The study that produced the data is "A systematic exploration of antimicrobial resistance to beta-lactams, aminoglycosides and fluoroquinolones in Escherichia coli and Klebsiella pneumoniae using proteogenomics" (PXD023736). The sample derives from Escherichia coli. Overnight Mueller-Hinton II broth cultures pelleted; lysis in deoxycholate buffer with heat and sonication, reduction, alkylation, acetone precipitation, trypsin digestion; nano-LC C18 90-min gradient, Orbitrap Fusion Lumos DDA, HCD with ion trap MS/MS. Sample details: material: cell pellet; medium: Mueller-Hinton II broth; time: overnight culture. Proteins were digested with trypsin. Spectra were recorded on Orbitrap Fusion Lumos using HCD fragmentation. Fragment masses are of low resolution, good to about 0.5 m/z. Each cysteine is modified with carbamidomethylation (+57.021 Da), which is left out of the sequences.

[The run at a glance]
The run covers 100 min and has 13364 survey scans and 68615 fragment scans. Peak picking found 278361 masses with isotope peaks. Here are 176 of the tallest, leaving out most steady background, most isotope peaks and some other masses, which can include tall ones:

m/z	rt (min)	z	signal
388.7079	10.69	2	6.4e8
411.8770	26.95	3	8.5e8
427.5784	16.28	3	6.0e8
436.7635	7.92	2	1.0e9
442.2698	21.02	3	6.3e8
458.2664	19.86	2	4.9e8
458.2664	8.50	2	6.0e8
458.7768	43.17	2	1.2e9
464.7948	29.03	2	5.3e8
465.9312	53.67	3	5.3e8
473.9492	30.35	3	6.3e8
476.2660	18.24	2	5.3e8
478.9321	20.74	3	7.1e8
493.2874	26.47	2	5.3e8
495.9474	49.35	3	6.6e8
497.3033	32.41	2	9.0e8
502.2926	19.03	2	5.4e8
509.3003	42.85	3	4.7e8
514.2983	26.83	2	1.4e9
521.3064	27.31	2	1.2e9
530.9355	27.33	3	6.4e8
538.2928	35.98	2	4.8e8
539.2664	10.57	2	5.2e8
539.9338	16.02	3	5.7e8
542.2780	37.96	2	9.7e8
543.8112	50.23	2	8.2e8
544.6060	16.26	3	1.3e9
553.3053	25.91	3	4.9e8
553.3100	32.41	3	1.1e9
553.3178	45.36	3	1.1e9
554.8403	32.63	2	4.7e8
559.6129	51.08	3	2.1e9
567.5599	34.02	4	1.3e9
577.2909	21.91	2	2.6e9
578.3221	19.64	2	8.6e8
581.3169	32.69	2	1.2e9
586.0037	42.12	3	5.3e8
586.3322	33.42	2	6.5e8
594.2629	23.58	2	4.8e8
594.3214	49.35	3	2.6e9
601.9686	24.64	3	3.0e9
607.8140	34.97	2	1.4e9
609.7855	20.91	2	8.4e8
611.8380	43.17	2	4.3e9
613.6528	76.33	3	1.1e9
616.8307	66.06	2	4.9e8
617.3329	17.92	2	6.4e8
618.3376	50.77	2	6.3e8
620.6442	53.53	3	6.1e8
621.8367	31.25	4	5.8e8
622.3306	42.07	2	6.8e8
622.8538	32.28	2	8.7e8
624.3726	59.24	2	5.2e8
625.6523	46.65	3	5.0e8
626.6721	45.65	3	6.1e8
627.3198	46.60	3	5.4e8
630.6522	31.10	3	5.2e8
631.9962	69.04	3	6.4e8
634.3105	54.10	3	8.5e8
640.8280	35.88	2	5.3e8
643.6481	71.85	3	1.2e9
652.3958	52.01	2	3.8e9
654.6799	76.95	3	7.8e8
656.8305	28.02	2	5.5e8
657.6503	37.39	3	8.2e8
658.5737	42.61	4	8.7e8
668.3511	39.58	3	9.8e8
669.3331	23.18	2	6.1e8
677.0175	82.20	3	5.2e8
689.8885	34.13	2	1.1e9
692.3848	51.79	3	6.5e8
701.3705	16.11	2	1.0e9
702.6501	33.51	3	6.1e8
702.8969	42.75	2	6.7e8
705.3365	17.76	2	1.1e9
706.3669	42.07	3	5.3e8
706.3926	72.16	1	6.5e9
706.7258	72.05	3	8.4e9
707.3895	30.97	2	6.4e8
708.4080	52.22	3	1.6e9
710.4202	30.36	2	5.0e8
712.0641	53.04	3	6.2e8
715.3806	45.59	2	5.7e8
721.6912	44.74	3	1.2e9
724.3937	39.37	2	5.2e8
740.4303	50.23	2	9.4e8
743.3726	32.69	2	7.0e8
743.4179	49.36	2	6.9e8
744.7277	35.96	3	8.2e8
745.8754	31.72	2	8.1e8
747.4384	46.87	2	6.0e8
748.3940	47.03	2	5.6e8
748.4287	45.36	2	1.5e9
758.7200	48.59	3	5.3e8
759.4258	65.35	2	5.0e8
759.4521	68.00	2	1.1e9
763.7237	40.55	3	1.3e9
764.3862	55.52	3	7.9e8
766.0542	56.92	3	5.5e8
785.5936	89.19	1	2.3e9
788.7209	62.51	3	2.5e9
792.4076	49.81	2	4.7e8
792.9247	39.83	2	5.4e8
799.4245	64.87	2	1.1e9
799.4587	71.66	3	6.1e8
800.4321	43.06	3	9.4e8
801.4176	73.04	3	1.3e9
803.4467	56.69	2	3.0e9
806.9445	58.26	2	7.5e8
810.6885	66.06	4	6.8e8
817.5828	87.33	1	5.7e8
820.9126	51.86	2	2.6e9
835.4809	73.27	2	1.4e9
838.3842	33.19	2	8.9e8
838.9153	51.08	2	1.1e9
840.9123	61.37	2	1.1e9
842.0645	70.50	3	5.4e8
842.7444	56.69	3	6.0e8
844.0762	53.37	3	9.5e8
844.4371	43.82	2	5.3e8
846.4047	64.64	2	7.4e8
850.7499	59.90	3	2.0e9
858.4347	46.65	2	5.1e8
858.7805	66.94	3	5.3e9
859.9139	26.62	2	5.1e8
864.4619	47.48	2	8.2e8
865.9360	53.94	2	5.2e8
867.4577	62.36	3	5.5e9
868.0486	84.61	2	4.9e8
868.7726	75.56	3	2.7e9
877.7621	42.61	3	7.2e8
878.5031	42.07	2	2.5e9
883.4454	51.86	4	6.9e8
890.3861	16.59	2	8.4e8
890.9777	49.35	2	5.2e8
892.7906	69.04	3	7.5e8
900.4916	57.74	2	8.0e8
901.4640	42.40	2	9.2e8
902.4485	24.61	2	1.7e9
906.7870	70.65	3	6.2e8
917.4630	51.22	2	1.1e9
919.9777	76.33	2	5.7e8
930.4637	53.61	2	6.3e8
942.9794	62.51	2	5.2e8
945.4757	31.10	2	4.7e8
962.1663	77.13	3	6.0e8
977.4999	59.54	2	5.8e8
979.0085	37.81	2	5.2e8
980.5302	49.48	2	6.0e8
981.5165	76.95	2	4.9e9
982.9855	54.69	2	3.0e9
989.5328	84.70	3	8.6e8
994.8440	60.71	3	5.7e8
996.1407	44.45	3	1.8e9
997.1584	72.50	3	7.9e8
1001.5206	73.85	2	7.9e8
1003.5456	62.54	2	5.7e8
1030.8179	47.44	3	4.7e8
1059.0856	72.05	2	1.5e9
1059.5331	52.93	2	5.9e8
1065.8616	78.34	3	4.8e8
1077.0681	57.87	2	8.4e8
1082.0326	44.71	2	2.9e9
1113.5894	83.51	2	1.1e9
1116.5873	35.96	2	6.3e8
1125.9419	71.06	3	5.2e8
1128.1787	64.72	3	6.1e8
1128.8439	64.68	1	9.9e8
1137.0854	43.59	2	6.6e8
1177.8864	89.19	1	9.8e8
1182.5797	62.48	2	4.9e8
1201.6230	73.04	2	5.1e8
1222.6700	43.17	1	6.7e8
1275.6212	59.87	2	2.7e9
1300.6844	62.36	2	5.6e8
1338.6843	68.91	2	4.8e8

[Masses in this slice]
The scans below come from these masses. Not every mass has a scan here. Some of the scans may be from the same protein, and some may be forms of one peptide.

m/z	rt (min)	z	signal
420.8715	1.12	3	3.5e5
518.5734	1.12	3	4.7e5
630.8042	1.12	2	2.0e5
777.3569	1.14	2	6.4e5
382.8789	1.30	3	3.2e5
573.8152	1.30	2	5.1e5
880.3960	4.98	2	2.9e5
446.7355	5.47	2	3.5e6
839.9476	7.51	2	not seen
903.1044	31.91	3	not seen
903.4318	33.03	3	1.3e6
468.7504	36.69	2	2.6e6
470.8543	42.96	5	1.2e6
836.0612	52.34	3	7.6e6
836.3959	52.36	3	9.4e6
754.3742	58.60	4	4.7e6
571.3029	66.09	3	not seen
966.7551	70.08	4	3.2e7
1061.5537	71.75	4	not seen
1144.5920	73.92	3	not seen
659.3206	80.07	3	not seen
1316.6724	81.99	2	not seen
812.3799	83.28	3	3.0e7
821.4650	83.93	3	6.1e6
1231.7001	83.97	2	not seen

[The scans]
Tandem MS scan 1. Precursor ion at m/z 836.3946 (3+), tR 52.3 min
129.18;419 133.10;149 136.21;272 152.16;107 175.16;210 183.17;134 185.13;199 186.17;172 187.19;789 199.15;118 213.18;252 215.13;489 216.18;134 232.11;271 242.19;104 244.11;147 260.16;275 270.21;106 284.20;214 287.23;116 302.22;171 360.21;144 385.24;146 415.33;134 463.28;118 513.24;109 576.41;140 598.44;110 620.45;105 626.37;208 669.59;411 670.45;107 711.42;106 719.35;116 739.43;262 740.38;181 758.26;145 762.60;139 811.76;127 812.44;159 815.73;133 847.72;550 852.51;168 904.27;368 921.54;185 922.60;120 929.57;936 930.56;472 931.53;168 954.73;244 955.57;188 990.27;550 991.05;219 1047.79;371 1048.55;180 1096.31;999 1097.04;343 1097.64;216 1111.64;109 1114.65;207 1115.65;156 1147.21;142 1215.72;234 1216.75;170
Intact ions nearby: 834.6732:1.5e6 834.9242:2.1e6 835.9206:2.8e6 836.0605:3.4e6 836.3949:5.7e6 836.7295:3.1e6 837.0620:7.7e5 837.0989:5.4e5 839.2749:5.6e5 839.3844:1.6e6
Peak labels: 175.16 = y1, 187.19 = a2, 215.13 = b2, 385.24 = a4, 576.41 = b12-H2O 2+, 620.45 = y5, 669.59 = y11 2+, 762.60 = y13 2+, 811.76 = y14 2+, 847.72 = y15 2+, 904.27 = y16 2+, 921.54 = y8, 922.60 = y8 iso1, 954.73 = y17 2+, 990.27 = y18 2+, 1047.79 = y19 2+, 1096.31 = y20 2+
Likeliest peptide: DVTPDATLAVADREMPGFGEQMR picked at isotope +1
P(correct): 0.70
Runners-up: DVTPDATLAVADREMPGFGEQ(deam)MR (0.05); none of these (0.25)
Source protein: Molybdopterin adenylyltransferase (mog, P0AF04), if the peptide is right

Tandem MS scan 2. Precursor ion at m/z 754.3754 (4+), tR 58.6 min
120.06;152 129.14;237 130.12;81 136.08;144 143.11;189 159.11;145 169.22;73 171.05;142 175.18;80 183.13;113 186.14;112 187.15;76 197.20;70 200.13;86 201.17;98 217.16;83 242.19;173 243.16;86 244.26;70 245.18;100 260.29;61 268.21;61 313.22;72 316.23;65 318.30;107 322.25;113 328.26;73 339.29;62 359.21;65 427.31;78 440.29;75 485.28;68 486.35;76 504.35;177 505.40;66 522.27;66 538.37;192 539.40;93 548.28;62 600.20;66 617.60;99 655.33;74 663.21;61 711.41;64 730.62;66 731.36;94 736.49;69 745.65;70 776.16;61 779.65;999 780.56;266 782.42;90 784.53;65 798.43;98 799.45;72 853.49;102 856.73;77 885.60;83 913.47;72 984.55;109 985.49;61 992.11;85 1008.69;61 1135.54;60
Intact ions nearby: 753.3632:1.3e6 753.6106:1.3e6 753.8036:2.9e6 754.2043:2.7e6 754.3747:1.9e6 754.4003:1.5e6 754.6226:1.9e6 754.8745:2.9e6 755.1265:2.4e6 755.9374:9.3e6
Peak labels: 120.06 = imm F, 129.14 = b2, 136.08 = imm Y, 175.18 = y1, 200.13 = b3, 318.30 = b7 2+ or y5 2+, 322.25 = y2, 328.26 = b4, 427.31 = b9 2+, 504.35 = y4-H2O, 505.40 = y4-H2O iso1, 522.27 = y4, 538.37 = b6, 731.36 = y12 2+, 779.65 = y13 2+, 782.42 = b8, 798.43 = y6, 853.49 = b9, 913.47 = y7, 984.55 = y8, 985.49 = y8 iso1
Likeliest peptide: GAAKPIPFAEDTCVPPEHLADYIAEFR
P(correct): 0.99
Source protein: D-2-hydroxyglutarate dehydrogenase (ydiJ, P77748)

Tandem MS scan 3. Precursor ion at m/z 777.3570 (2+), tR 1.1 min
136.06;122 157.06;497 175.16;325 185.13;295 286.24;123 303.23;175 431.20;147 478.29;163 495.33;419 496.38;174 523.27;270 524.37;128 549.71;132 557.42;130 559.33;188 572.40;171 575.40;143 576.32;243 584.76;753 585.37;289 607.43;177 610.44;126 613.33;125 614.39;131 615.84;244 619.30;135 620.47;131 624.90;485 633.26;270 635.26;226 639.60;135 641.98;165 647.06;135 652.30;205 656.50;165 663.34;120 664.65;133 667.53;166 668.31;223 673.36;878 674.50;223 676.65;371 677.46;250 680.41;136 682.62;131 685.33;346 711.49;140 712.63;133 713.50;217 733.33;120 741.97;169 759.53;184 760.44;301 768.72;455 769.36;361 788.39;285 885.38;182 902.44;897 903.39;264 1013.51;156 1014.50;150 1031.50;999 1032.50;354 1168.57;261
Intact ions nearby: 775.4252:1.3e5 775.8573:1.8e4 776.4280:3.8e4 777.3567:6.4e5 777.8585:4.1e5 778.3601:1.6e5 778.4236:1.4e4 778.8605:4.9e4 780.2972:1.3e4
Peak labels: 157.06 = a2 or y1-H2O, 175.16 = y1, 185.13 = b2, 303.23 = y2, 431.20 = y3, 495.33 = a5, 523.27 = b5, 524.37 = b5 iso1, 559.33 = y4, 584.76 = y9 2+, 635.26 = b6-NH3, 641.98 = y10 2+, 652.30 = b6, 673.36 = y5, 674.50 = y5 iso1, 685.33 = y11 2+, 741.97 = y12 2+, 768.72 = precursor-H2O 2+, 788.39 = y6, 885.38 = y7-NH3, 902.44 = y7, 903.39 = y7 iso1, 1013.51 = y8-H2O, 1031.50 = y8, 1032.50 = y8 iso1, 1168.57 = y9
Likeliest peptide: ALSNHENDNQQQR
P(correct): 0.99
Source protein: Chromosome partition protein MukB (mukB, P22523)

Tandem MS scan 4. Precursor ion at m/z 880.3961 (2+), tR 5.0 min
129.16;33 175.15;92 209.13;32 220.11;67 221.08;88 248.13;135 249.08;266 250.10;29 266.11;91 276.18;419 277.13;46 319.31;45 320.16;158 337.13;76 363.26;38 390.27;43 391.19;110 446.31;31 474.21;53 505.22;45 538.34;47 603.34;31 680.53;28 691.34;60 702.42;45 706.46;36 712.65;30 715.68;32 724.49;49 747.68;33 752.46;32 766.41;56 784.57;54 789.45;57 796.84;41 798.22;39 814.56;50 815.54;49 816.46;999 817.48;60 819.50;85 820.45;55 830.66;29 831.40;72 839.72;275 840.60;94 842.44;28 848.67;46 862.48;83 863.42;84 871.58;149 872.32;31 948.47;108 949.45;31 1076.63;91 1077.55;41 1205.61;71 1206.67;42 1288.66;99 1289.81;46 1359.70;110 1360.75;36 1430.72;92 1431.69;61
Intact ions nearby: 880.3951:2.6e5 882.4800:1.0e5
Peak labels: 175.15 = y1, 248.13 = b2-H2O, 249.08 = b2-NH3, 266.11 = b2, 276.18 = y2, 319.31 = b3-H2O, 320.16 = b3-NH3, 337.13 = b3, 390.27 = b4-H2O, 391.19 = y3 or b4-NH3, 505.22 = y4, 538.34 = b5-NH3, 603.34 = y9 2+, 691.34 = y5, 816.46 = y13 2+, 819.50 = y6, 820.45 = y6 iso1, 871.58 = precursor-H2O 2+, 948.47 = y7, 949.45 = y7 iso1, 1076.63 = y8, 1077.55 = y8 iso1, 1205.61 = y9, 1206.67 = y9 iso1
Likeliest peptide: QHAAM(ox)EKEQWNDTR
P(correct): 0.99
Source protein: UPF0482 protein YnfB (ynfB, P76170)

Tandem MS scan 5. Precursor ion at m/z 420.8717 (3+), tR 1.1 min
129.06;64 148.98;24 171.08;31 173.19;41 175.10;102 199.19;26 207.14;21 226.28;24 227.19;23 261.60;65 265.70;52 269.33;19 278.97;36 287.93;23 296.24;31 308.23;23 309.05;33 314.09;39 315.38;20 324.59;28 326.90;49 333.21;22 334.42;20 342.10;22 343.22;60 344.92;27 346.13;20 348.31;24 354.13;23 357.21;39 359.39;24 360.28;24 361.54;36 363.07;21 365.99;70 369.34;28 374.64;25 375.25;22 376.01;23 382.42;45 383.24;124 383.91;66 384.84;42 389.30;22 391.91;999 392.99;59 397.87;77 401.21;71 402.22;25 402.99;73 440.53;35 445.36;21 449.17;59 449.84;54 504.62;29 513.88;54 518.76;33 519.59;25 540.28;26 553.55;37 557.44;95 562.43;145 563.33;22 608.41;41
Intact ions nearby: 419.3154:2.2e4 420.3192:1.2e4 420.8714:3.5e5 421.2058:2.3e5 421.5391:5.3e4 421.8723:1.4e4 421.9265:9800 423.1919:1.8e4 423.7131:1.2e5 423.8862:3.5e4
Peak labels: 175.10 = y1, 383.24 = y3-H2O or y6-NH3 2+, 391.91 = y6 2+, 401.21 = y3, 402.22 = y3 iso1, 557.44 = y4 or y9 2+
Likeliest peptide: M(ox)SEDPKRPER
P(correct): 0.99
Source protein: Chromosome partition protein MukB (mukB, P22523)

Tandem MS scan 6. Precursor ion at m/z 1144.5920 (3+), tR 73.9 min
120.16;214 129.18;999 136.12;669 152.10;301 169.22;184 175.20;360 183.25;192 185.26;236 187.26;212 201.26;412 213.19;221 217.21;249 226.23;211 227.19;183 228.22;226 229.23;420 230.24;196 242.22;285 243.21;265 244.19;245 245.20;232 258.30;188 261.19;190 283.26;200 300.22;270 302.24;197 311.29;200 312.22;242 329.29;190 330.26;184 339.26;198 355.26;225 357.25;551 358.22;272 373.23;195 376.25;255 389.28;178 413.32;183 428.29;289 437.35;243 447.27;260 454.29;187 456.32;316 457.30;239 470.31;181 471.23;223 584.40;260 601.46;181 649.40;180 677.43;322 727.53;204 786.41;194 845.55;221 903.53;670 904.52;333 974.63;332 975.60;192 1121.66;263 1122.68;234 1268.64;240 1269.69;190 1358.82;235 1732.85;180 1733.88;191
Peak labels: 120.16 = imm F, 136.12 = imm Y, 175.20 = y1, 201.26 = a2, 229.23 = b2, 300.22 = b3, 329.29 = a4, 339.26 = b4-H2O or y6 2+, 357.25 = b4, 376.25 = y3, 428.29 = a5, 456.32 = b5, 584.40 = b11 2+, 677.43 = y6, 786.41 = b14 2+, 903.53 = y8, 904.52 = y8 iso1, 974.63 = y9, 975.60 = y9 iso1, 1121.66 = y10, 1122.68 = y10 iso1, 1268.64 = y11, 1269.69 = y11 iso1, 1732.85 = y15, 1733.88 = y15 iso1
Likeliest peptide: VEAGVIKDQLNQYLKPFGYFFAPELSTSNR
P(correct): 0.99
Source protein: D-2-hydroxyglutarate dehydrogenase (ydiJ, P77748)

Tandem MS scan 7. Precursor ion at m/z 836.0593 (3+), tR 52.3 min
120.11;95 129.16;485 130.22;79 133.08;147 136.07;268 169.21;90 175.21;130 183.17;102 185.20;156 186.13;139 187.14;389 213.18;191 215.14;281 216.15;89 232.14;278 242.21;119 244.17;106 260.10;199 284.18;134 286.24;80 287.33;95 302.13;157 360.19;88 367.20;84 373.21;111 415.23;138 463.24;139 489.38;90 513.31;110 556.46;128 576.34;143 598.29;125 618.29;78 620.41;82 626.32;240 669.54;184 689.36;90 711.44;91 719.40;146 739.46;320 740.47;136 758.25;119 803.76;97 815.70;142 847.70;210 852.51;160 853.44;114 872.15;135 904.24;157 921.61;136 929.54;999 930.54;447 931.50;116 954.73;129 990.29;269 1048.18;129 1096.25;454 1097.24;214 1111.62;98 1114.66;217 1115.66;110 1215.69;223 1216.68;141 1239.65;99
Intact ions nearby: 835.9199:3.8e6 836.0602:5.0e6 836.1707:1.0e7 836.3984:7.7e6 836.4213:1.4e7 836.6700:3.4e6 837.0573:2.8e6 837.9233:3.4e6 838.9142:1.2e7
Peak labels: 120.11 = imm F, 175.21 = y1, 187.14 = a2, 215.14 = b2, 576.34 = b12-H2O 2+, 620.41 = y5, 669.54 = y11 2+, 847.70 = y15 2+, 904.24 = y16 2+, 921.61 = y8, 954.73 = y17 2+, 990.29 = y18 2+, 1096.25 = y20 2+
Likeliest peptide: DVTPDATLAVADREMPGFGEQMR
P(correct): 0.90
Source protein: Molybdopterin adenylyltransferase (mog, P0AF04)

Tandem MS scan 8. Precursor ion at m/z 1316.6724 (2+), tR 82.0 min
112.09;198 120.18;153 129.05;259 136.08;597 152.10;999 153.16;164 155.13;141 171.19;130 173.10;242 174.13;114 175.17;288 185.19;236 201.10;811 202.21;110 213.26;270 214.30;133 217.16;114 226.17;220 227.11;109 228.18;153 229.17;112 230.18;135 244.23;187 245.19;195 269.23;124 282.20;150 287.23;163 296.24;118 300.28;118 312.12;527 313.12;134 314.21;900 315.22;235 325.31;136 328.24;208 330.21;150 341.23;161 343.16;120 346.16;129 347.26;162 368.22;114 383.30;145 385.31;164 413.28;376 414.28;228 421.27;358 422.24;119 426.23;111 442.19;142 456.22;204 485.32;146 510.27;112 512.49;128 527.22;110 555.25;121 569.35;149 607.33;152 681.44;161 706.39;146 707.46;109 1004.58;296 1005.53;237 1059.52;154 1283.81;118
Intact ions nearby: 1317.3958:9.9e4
Peak labels: 120.18 = imm F, 136.08 = imm Y, 173.10 = a2, 175.17 = y1, 201.10 = b2, 296.24 = b3-H2O, 314.21 = b3, 385.31 = a4, 413.28 = b4, 421.27 = y3, 422.24 = y3 iso1, 512.49 = b5, 607.33 = y5, 706.39 = y6, 1004.58 = y9, 1005.53 = y9 iso1
Likeliest peptide: TVLVVQDPFTSYYDAQVVADFVR
P(correct): 0.90
Source protein: D-2-hydroxyglutarate dehydrogenase (ydiJ, P77748)

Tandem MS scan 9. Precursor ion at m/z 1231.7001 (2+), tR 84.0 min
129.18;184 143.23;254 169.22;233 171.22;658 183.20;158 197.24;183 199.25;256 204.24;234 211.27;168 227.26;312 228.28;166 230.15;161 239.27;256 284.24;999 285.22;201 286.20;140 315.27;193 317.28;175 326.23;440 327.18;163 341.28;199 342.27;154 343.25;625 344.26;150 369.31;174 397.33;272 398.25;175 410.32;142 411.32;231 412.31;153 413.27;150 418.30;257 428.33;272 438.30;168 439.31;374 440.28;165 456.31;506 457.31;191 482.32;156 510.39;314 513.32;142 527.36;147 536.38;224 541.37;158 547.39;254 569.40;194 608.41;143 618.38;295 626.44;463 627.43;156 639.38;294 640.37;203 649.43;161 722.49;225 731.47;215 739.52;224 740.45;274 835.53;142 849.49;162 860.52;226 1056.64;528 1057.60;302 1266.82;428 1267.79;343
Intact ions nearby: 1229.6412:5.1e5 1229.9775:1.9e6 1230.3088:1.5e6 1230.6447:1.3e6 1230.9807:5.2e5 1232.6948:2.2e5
Peak labels: 129.18 = y1-H2O, 143.23 = a2, 171.22 = b2, 204.24 = y2, 284.24 = b3, 317.28 = y3, 369.31 = a4, 397.33 = b4, 418.30 = y4, 547.39 = y5, 608.41 = b7-H2O, 618.38 = y6, 626.44 = b7, 627.43 = b7 iso1, 731.47 = y7, 739.52 = b8, 860.52 = y8, 1056.64 = y10, 1057.60 = y10 iso1, 1266.82 = y12, 1267.79 = y12 iso1
Likeliest peptide: AVLLGGDILDTQPLPVELAETLGK
P(correct): 0.90
Source protein: D-2-hydroxyglutarate dehydrogenase (ydiJ, P77748)

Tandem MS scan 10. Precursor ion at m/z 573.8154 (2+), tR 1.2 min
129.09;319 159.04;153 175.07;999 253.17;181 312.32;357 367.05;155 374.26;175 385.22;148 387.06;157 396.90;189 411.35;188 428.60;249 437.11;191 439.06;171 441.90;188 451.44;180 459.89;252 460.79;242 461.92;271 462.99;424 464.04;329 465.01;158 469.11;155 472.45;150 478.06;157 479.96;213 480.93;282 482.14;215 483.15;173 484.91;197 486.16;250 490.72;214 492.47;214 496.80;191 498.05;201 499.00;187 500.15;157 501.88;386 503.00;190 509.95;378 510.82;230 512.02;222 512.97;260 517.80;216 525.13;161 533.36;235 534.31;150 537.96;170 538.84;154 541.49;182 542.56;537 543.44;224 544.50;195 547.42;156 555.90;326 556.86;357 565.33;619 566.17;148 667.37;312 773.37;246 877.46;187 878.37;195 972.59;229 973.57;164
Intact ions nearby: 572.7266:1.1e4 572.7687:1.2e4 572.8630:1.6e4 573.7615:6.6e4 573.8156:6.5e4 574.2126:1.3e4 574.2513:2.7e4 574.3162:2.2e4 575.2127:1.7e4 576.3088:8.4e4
Peak labels: 175.07 = y1, 253.17 = b2-NH3, 367.05 = b3-H2O, 374.26 = y3, 385.22 = b3, 469.11 = b4-NH3, 486.16 = b4, 773.37 = b7, 877.46 = y8, 972.59 = b9, 973.57 = b9 iso1
Likeliest peptide: LRDTSAEAKR
P(correct): 0.99
Source protein: Galactose-proton symporter (galP, P0AEP1)

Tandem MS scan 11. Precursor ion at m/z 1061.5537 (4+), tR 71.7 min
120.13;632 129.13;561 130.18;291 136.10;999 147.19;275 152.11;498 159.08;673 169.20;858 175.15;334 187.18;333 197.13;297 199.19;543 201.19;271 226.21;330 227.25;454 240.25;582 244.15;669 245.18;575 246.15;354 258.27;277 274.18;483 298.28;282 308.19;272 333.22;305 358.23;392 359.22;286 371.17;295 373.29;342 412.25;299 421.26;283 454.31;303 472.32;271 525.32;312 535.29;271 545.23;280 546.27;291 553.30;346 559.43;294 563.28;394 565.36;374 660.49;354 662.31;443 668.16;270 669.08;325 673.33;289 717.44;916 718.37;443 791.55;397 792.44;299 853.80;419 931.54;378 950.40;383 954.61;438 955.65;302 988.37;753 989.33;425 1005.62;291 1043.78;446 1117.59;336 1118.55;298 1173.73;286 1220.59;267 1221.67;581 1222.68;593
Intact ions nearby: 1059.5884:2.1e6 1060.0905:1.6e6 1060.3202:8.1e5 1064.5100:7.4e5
Peak labels: 120.13 = imm F, 129.13 = y1-H2O, 136.10 = imm Y, 147.19 = y1, 159.08 = imm W, 199.19 = a2, 227.25 = b2, 298.28 = b3, 333.22 = y3, 535.29 = a5, 545.23 = b5-H2O, 546.27 = b5-NH3, 559.43 = b9 2+, 563.28 = b5, 660.49 = b11 2+, 662.31 = b6, 717.44 = y6, 718.37 = y6 iso1, 791.55 = b7, 954.61 = b8, 955.65 = b8 iso1, 1117.59 = b9, 1118.55 = b9 iso1, 1173.73 = b20-H2O 2+
Likeliest peptide: LIAQHVEYYSDQAVSWFTQPVLTTFDKDKIPTWSVK picked at isotope +2
P(correct): 0.85
Runners-up: none of these (0.15)
Source protein: Lipopolysaccharide export system protein LptC (lptC, P0ADW1)

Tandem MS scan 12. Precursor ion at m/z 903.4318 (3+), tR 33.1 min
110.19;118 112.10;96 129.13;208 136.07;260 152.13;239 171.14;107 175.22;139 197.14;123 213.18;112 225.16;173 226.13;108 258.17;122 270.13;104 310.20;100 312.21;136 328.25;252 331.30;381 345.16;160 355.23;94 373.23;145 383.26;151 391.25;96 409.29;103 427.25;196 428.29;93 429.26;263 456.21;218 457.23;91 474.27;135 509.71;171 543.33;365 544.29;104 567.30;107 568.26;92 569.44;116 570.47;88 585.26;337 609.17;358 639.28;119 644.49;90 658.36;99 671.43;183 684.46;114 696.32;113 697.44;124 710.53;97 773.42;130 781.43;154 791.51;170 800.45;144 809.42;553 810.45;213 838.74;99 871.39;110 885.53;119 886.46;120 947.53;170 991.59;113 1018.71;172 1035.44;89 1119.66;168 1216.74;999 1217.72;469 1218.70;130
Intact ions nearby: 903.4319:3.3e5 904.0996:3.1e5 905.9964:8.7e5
Peak labels: 110.19 = imm H, 175.22 = y1, 197.14 = a2, 225.16 = b2, 331.30 = y3, 409.29 = b4-H2O, 427.25 = b4, 429.26 = y4-NH3, 474.27 = y8 2+, 543.33 = y5, 544.29 = y5 iso1, 609.17 = y11 2+, 639.28 = b6, 658.36 = y12 2+, 671.43 = y6, 696.32 = b7, 697.44 = b13 2+, 781.43 = a8, 791.51 = b8-H2O, 800.45 = y7, 809.42 = b8, 810.45 = b8 iso1, 947.53 = y8, 1018.71 = y9, 1035.44 = y19 2+, 1119.66 = y10, 1216.74 = y11, 1217.72 = y11 iso1
Likeliest peptide: HSTTPN(deam)GIPDDQEVPTAFEKPDVGR
P(correct): 0.95
Source protein: Sodium/glutamate symporter (gltS, P0AER8)

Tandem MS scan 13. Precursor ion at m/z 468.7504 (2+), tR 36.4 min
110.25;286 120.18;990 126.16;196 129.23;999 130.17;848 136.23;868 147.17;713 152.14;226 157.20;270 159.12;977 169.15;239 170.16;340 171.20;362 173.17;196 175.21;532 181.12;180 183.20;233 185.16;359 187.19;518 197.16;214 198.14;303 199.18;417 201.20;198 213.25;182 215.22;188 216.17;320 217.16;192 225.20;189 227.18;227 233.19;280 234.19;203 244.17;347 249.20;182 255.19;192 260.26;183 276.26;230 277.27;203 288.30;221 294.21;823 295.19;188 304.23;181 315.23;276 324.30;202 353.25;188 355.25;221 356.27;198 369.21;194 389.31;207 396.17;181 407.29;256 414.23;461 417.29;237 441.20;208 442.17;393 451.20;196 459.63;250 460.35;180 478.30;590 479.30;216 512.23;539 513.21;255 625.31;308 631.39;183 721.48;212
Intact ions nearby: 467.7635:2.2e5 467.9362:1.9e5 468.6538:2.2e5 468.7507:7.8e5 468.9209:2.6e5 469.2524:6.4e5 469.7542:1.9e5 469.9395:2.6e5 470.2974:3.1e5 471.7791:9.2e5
Peak labels: 120.18 = imm F, 129.23 = y1-H2O, 147.17 = y1, 159.12 = imm W, 198.14 = b2-H2O, 199.18 = b2-NH3, 216.17 = b2, 255.19 = b3-H2O, 276.26 = y2-H2O, 294.21 = y2, 389.31 = y3-H2O, 407.29 = y3, 441.20 = b4-H2O, 478.30 = y4, 479.30 = y4 iso1, 721.48 = y6
Likeliest peptide: QSGWALFK
P(correct): 0.99
Source protein: Galactose-proton symporter (galP, P0AEP1)

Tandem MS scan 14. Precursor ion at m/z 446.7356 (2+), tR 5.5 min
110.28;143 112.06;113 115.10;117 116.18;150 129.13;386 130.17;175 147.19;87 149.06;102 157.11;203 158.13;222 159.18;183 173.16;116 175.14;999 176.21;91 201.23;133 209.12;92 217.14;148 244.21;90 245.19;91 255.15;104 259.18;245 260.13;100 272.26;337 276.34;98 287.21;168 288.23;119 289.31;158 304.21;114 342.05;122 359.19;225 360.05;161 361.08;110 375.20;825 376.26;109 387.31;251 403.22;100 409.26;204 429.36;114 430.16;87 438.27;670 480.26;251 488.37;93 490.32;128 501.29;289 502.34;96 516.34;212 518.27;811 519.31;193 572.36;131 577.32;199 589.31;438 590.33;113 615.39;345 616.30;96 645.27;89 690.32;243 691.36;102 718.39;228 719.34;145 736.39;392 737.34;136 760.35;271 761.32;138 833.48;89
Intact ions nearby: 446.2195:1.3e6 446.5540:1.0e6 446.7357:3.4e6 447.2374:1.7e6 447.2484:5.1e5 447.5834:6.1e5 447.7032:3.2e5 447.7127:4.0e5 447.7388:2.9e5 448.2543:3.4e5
Peak labels: 129.13 = a1, 157.11 = y1-H2O, 158.13 = y1-NH3, 175.14 = y1, 287.21 = b2-NH3, 304.21 = y2 or b2, 375.20 = y3, 376.26 = y3 iso1, 403.22 = b3, 490.32 = y4, 501.29 = b4-NH3, 502.34 = b4-NH3 iso1, 518.27 = b4, 519.31 = b4 iso1, 589.31 = y5, 590.33 = y5 iso1, 718.39 = b6, 736.39 = y6, 737.34 = y6 iso1
Likeliest peptide: RFVDAER
P(correct): 0.99
Source protein: Galactose-proton symporter (galP, P0AEP1)

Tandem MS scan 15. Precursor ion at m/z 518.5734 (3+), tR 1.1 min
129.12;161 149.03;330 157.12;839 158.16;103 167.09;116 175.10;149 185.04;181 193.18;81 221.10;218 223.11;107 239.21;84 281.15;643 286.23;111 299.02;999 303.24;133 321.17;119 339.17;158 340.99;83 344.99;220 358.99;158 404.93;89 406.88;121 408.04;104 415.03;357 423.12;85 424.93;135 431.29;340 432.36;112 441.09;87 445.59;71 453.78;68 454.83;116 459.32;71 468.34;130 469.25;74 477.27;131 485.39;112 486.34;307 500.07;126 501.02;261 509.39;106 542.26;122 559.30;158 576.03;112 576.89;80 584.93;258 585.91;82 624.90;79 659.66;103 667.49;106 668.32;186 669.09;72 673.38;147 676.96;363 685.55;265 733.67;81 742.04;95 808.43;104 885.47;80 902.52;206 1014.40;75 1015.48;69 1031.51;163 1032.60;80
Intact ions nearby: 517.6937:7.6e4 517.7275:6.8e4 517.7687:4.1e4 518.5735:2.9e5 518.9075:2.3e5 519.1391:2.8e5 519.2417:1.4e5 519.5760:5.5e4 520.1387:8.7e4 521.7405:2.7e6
Same neutral mass as scan 3, at another charge and at about the same time. Shared peaks include scan 3's y3, y4, y5, y7, y8, y9 2+, y11 2+ and y12 2+.
Peak labels: 157.12 = y1-H2O or a2, 175.10 = y1, 286.23 = y2-NH3, 303.24 = y2, 431.29 = y3, 432.36 = y3 iso1, 441.09 = b8 2+, 542.26 = y4-NH3, 559.30 = y4, 584.93 = y9 2+, 673.38 = y5, 685.55 = y11 2+, 742.04 = y12 2+, 885.47 = y7-NH3, 902.52 = y7, 1014.40 = y8-NH3, 1031.51 = y8, 1032.60 = y8 iso1
Likeliest peptide: ALSNHENDNQQQR
P(correct): 0.99
Source protein: Chromosome partition protein MukB (mukB, P22523)

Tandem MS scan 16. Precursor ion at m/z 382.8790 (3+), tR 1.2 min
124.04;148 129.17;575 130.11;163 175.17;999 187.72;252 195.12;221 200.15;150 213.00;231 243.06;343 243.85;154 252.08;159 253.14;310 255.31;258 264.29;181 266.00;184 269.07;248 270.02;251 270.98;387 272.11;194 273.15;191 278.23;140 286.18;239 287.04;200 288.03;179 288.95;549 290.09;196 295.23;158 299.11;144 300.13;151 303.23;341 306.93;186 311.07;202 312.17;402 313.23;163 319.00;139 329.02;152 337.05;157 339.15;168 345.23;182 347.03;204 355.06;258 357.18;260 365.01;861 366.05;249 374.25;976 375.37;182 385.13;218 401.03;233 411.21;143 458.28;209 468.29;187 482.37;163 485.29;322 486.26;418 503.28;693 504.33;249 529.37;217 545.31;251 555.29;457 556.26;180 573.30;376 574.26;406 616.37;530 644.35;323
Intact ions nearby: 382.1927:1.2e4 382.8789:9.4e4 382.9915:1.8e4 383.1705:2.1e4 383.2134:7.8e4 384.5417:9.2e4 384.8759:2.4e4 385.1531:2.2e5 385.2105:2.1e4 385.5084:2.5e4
The same neutral mass as scan 10, at another charge and at about the same time. The peaks in common include scan 10's b3, b4, y1 and y3.
Peak labels: 175.17 = y1, 253.14 = b2-NH3, 286.18 = y2-NH3, 303.23 = y2, 357.18 = a3 or y3-NH3, 374.25 = y3, 375.37 = y3 iso1, 385.13 = b3, 458.28 = a4, 468.29 = b4-H2O, 486.26 = b4, 503.28 = y4, 504.33 = y4 iso1, 573.30 = b5, 574.26 = y5, 644.35 = b6
Likeliest peptide: LRDTSAEAKR
P(correct): 0.99
Source protein: Galactose-proton symporter (galP, P0AEP1)

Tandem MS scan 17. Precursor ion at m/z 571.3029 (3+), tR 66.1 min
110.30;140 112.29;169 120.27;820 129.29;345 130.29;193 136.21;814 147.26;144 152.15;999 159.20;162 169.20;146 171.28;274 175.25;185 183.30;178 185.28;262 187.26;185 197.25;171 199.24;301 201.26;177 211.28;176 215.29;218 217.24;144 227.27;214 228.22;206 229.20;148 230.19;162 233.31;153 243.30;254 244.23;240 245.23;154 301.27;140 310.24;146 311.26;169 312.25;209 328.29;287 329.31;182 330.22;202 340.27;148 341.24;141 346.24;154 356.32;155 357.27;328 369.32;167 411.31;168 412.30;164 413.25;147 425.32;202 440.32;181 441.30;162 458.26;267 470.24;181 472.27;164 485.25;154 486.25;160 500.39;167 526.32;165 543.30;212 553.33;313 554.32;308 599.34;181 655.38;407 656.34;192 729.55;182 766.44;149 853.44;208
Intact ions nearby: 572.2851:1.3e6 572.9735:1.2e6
Peak labels: none made
Likeliest peptide: unidentified

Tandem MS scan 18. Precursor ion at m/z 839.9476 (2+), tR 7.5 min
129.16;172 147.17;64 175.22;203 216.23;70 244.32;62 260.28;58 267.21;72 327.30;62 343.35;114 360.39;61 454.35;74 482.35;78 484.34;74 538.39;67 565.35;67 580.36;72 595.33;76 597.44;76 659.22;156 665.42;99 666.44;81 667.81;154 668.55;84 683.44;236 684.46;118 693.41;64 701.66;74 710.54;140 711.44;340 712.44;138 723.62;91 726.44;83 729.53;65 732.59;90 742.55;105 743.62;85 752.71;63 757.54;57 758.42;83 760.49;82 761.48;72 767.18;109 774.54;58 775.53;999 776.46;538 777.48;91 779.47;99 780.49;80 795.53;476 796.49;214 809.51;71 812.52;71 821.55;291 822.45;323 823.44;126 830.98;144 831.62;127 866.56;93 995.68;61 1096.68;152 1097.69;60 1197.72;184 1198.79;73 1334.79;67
Peak labels: 129.16 = y1-H2O, 147.17 = y1, 216.23 = b2, 260.28 = y2, 327.30 = b3-H2O, 454.35 = a4, 482.35 = b4, 565.35 = b5-H2O, 667.81 = y11 2+, 710.54 = b12 2+, 711.44 = y6-H2O, 712.44 = y6-H2O iso1, 723.62 = y12-H2O 2+, 729.53 = y6, 732.59 = y12 2+, 767.18 = b13 2+, 795.53 = b7-H2O, 796.49 = b7-H2O iso1, 830.98 = precursor-H2O 2+, 866.56 = y7, 995.68 = y8, 1096.68 = y9, 1097.69 = y9 iso1, 1197.72 = y10, 1198.79 = y10 iso1, 1334.79 = y11
Likeliest peptide: SKEHTTEHLRAELK
P(correct): 0.99
Source protein: Uncharacterized protein YqjD (yqjD, P64583)

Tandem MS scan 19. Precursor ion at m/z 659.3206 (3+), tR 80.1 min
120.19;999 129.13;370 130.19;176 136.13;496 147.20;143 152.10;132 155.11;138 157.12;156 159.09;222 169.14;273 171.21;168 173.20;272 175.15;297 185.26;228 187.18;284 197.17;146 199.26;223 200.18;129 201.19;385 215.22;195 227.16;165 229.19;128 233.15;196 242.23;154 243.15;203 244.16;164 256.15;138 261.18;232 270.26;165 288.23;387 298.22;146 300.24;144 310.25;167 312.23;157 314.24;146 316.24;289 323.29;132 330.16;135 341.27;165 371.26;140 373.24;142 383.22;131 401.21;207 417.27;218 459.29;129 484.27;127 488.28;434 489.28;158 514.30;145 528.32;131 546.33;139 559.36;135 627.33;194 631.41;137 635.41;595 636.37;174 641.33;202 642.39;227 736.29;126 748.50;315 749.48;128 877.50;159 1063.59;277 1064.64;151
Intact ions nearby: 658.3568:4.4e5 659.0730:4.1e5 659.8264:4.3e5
Peak labels: 120.19 = imm F, 136.13 = imm Y, 157.12 = y1-H2O, 173.20 = a2, 175.15 = y1, 201.19 = b2, 270.26 = y2-H2O, 288.23 = y2, 417.27 = y3, 488.28 = y4, 489.28 = y4 iso1, 635.41 = y5, 636.37 = y5 iso1, 748.50 = y6, 749.48 = y6 iso1, 877.50 = y7, 1063.59 = y9, 1064.64 = y9 iso1
Likeliest peptide: AEYSPAFFGEELFAELR
P(correct): 0.99
Source protein: D-2-hydroxyglutarate dehydrogenase (ydiJ, P77748)

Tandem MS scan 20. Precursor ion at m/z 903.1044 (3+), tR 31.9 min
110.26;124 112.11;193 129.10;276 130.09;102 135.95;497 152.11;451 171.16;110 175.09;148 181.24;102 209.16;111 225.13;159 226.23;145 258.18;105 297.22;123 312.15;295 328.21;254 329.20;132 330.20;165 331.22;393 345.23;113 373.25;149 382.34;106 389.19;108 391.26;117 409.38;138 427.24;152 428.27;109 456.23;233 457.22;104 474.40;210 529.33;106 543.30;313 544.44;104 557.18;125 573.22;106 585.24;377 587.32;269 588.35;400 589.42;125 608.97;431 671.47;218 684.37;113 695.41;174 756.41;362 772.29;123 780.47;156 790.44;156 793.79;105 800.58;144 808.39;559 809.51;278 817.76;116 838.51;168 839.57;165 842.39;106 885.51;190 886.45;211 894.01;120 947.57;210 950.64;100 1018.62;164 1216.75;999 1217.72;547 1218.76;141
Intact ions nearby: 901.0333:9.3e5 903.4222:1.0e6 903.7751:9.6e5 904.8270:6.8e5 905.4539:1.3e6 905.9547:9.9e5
Relative to scan 12, this peptide measures about 0.98 Da lighter. Shared peaks include that scan's y5, y6, y7, y8, y8 2+, y9, y11 and y11 2+.
Peak labels: 175.09 = y1, 225.13 = b2, 331.22 = y3, 427.24 = b4, 474.40 = y8 2+, 543.30 = y5, 544.44 = y5 iso1, 608.97 = y11 2+, 671.47 = y6, 695.41 = b7, 780.47 = a8, 790.44 = b8-H2O, 800.58 = y7, 808.39 = b8, 809.51 = b8 iso1, 947.57 = y8, 950.64 = y17 2+, 1018.62 = y9, 1216.75 = y11, 1217.72 = y11 iso1
Likeliest peptide: HSTTPNGIPDDQEVPTAFEKPDVGR
P(correct): 0.99
Source protein: Sodium/glutamate symporter (gltS, P0AER8)

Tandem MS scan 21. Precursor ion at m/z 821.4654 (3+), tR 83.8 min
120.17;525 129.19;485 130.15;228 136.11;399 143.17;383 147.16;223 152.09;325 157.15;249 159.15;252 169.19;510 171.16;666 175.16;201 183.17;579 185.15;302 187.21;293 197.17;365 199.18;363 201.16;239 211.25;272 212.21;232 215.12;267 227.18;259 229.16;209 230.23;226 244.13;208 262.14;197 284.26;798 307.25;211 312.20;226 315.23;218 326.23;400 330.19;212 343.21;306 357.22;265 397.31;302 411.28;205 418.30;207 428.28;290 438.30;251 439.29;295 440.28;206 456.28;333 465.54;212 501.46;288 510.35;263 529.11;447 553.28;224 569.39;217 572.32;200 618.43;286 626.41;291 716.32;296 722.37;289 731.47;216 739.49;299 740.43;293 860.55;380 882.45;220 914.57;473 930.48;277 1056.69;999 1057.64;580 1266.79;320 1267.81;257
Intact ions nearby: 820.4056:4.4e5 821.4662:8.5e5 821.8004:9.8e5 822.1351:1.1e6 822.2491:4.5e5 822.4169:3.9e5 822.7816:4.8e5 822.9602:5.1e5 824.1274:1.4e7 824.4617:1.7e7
Same neutral mass as scan 9, in a different charge state and at about the same time. Recurring here: that scan's b7, b8, y4, y6, y7, y8, y10 and y12.
Peak labels: 129.19 = y1-H2O, 143.17 = a2, 147.16 = y1, 159.15 = y3 2+, 171.16 = b2, 187.21 = y2-NH3, 284.26 = b3, 397.31 = b4, 418.30 = y4, 529.11 = y10 2+, 618.43 = y6, 626.41 = b7, 731.47 = y7, 739.49 = b8, 860.55 = y8, 1056.69 = y10, 1057.64 = y10 iso1, 1266.79 = y12, 1267.81 = y12 iso1
Likeliest peptide: AVLLGGDILDTQPLPVELAETLGK
P(correct): 0.99
Source protein: D-2-hydroxyglutarate dehydrogenase (ydiJ, P77748)

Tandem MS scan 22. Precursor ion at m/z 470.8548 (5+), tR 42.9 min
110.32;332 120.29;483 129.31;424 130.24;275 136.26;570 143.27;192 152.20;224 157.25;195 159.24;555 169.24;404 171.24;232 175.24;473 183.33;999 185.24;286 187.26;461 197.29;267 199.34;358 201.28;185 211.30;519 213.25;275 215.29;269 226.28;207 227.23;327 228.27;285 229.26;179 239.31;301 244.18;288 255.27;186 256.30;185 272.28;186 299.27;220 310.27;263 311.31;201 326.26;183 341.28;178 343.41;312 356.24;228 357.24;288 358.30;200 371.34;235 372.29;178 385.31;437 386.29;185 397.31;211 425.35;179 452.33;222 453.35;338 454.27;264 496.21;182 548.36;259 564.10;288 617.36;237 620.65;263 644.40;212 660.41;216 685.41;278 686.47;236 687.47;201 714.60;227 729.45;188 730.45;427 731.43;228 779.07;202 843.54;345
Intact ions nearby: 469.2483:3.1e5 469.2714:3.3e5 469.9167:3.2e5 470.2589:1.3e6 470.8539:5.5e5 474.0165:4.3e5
Peak labels: 110.32 = imm H, 136.26 = imm Y, 157.25 = y1-H2O, 159.24 = imm W, 175.24 = y1, 299.27 = b3, 343.41 = y5 2+, 385.31 = y3, 496.21 = y12 3+, 548.36 = y4, 685.41 = y5, 779.07 = y13 2+
Likeliest peptide: INAPVLWAGPHCHLVHYPLR
P(correct): 0.90
Source protein: 3-hydroxybenzoate 6-hydroxylase (ECs_3027, Q8X657)

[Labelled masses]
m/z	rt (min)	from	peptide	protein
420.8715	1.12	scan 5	M(ox)SEDPKRPER	mukB
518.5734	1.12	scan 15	ALSNHENDNQQQR	mukB
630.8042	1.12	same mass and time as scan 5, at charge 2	M(ox)SEDPKRPER	mukB
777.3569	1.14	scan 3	ALSNHENDNQQQR	mukB
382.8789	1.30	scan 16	LRDTSAEAKR	galP
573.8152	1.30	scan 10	LRDTSAEAKR	galP
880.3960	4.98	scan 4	QHAAM(ox)EKEQWNDTR	ynfB
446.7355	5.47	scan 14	RFVDAER	galP
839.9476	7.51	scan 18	SKEHTTEHLRAELK	yqjD
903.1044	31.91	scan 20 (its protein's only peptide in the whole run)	HSTTPNGIPDDQEVPTAFEKPDVGR	gltS (rests on one peptide)
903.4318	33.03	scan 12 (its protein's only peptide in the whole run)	HSTTPN(deam)GIPDDQEVPTAFEKPDVGR	gltS (rests on one peptide)
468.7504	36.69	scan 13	QSGWALFK	galP
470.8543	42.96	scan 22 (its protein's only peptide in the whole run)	INAPVLWAGPHCHLVHYPLR	3-hydroxybenzoate 6-hydroxylase (Q8X657) (rests on one peptide)
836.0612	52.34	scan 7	DVTPDATLAVADREMPGFGEQMR	mog
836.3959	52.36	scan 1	DVTPDATLAVADREMPGFGEQMR picked at isotope +1 (uncertain)	mog, if the peptide is right
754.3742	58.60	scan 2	GAAKPIPFAEDTCVPPEHLADYIAEFR	ydiJ
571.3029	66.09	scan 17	unknown	-
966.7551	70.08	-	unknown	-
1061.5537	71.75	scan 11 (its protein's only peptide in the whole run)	LIAQHVEYYSDQAVSWFTQPVLTTFDKDKIPTWSVK picked at isotope +2	lptC (rests on one peptide)
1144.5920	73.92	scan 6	VEAGVIKDQLNQYLKPFGYFFAPELSTSNR	ydiJ
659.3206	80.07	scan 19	AEYSPAFFGEELFAELR	ydiJ
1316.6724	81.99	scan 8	TVLVVQDPFTSYYDAQVVADFVR	ydiJ
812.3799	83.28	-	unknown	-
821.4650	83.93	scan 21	AVLLGGDILDTQPLPVELAETLGK	ydiJ
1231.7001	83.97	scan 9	AVLLGGDILDTQPLPVELAETLGK	ydiJ

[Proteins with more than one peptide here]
- Scans 2, 6, 8, 9, 19 and 21: 5 peptides of D-2-hydroxyglutarate dehydrogenase (ydiJ, P77748). These scans cover residues 122-151, 182-205, 414-440, 506-522 and 788-810 of its 1018 residues.
- Scans 3, 5 and 15: 2 peptides of Chromosome partition protein MukB (mukB, P22523). These scans cover residues 851-863 and 1173-1182 of its 1486 residues.
- Scans 10, 13, 14 and 16: 3 peptides of Galactose-proton symporter (galP, P0AEP1). These scans cover residues 203-209, 214-223 and 236-243 of its 464 residues.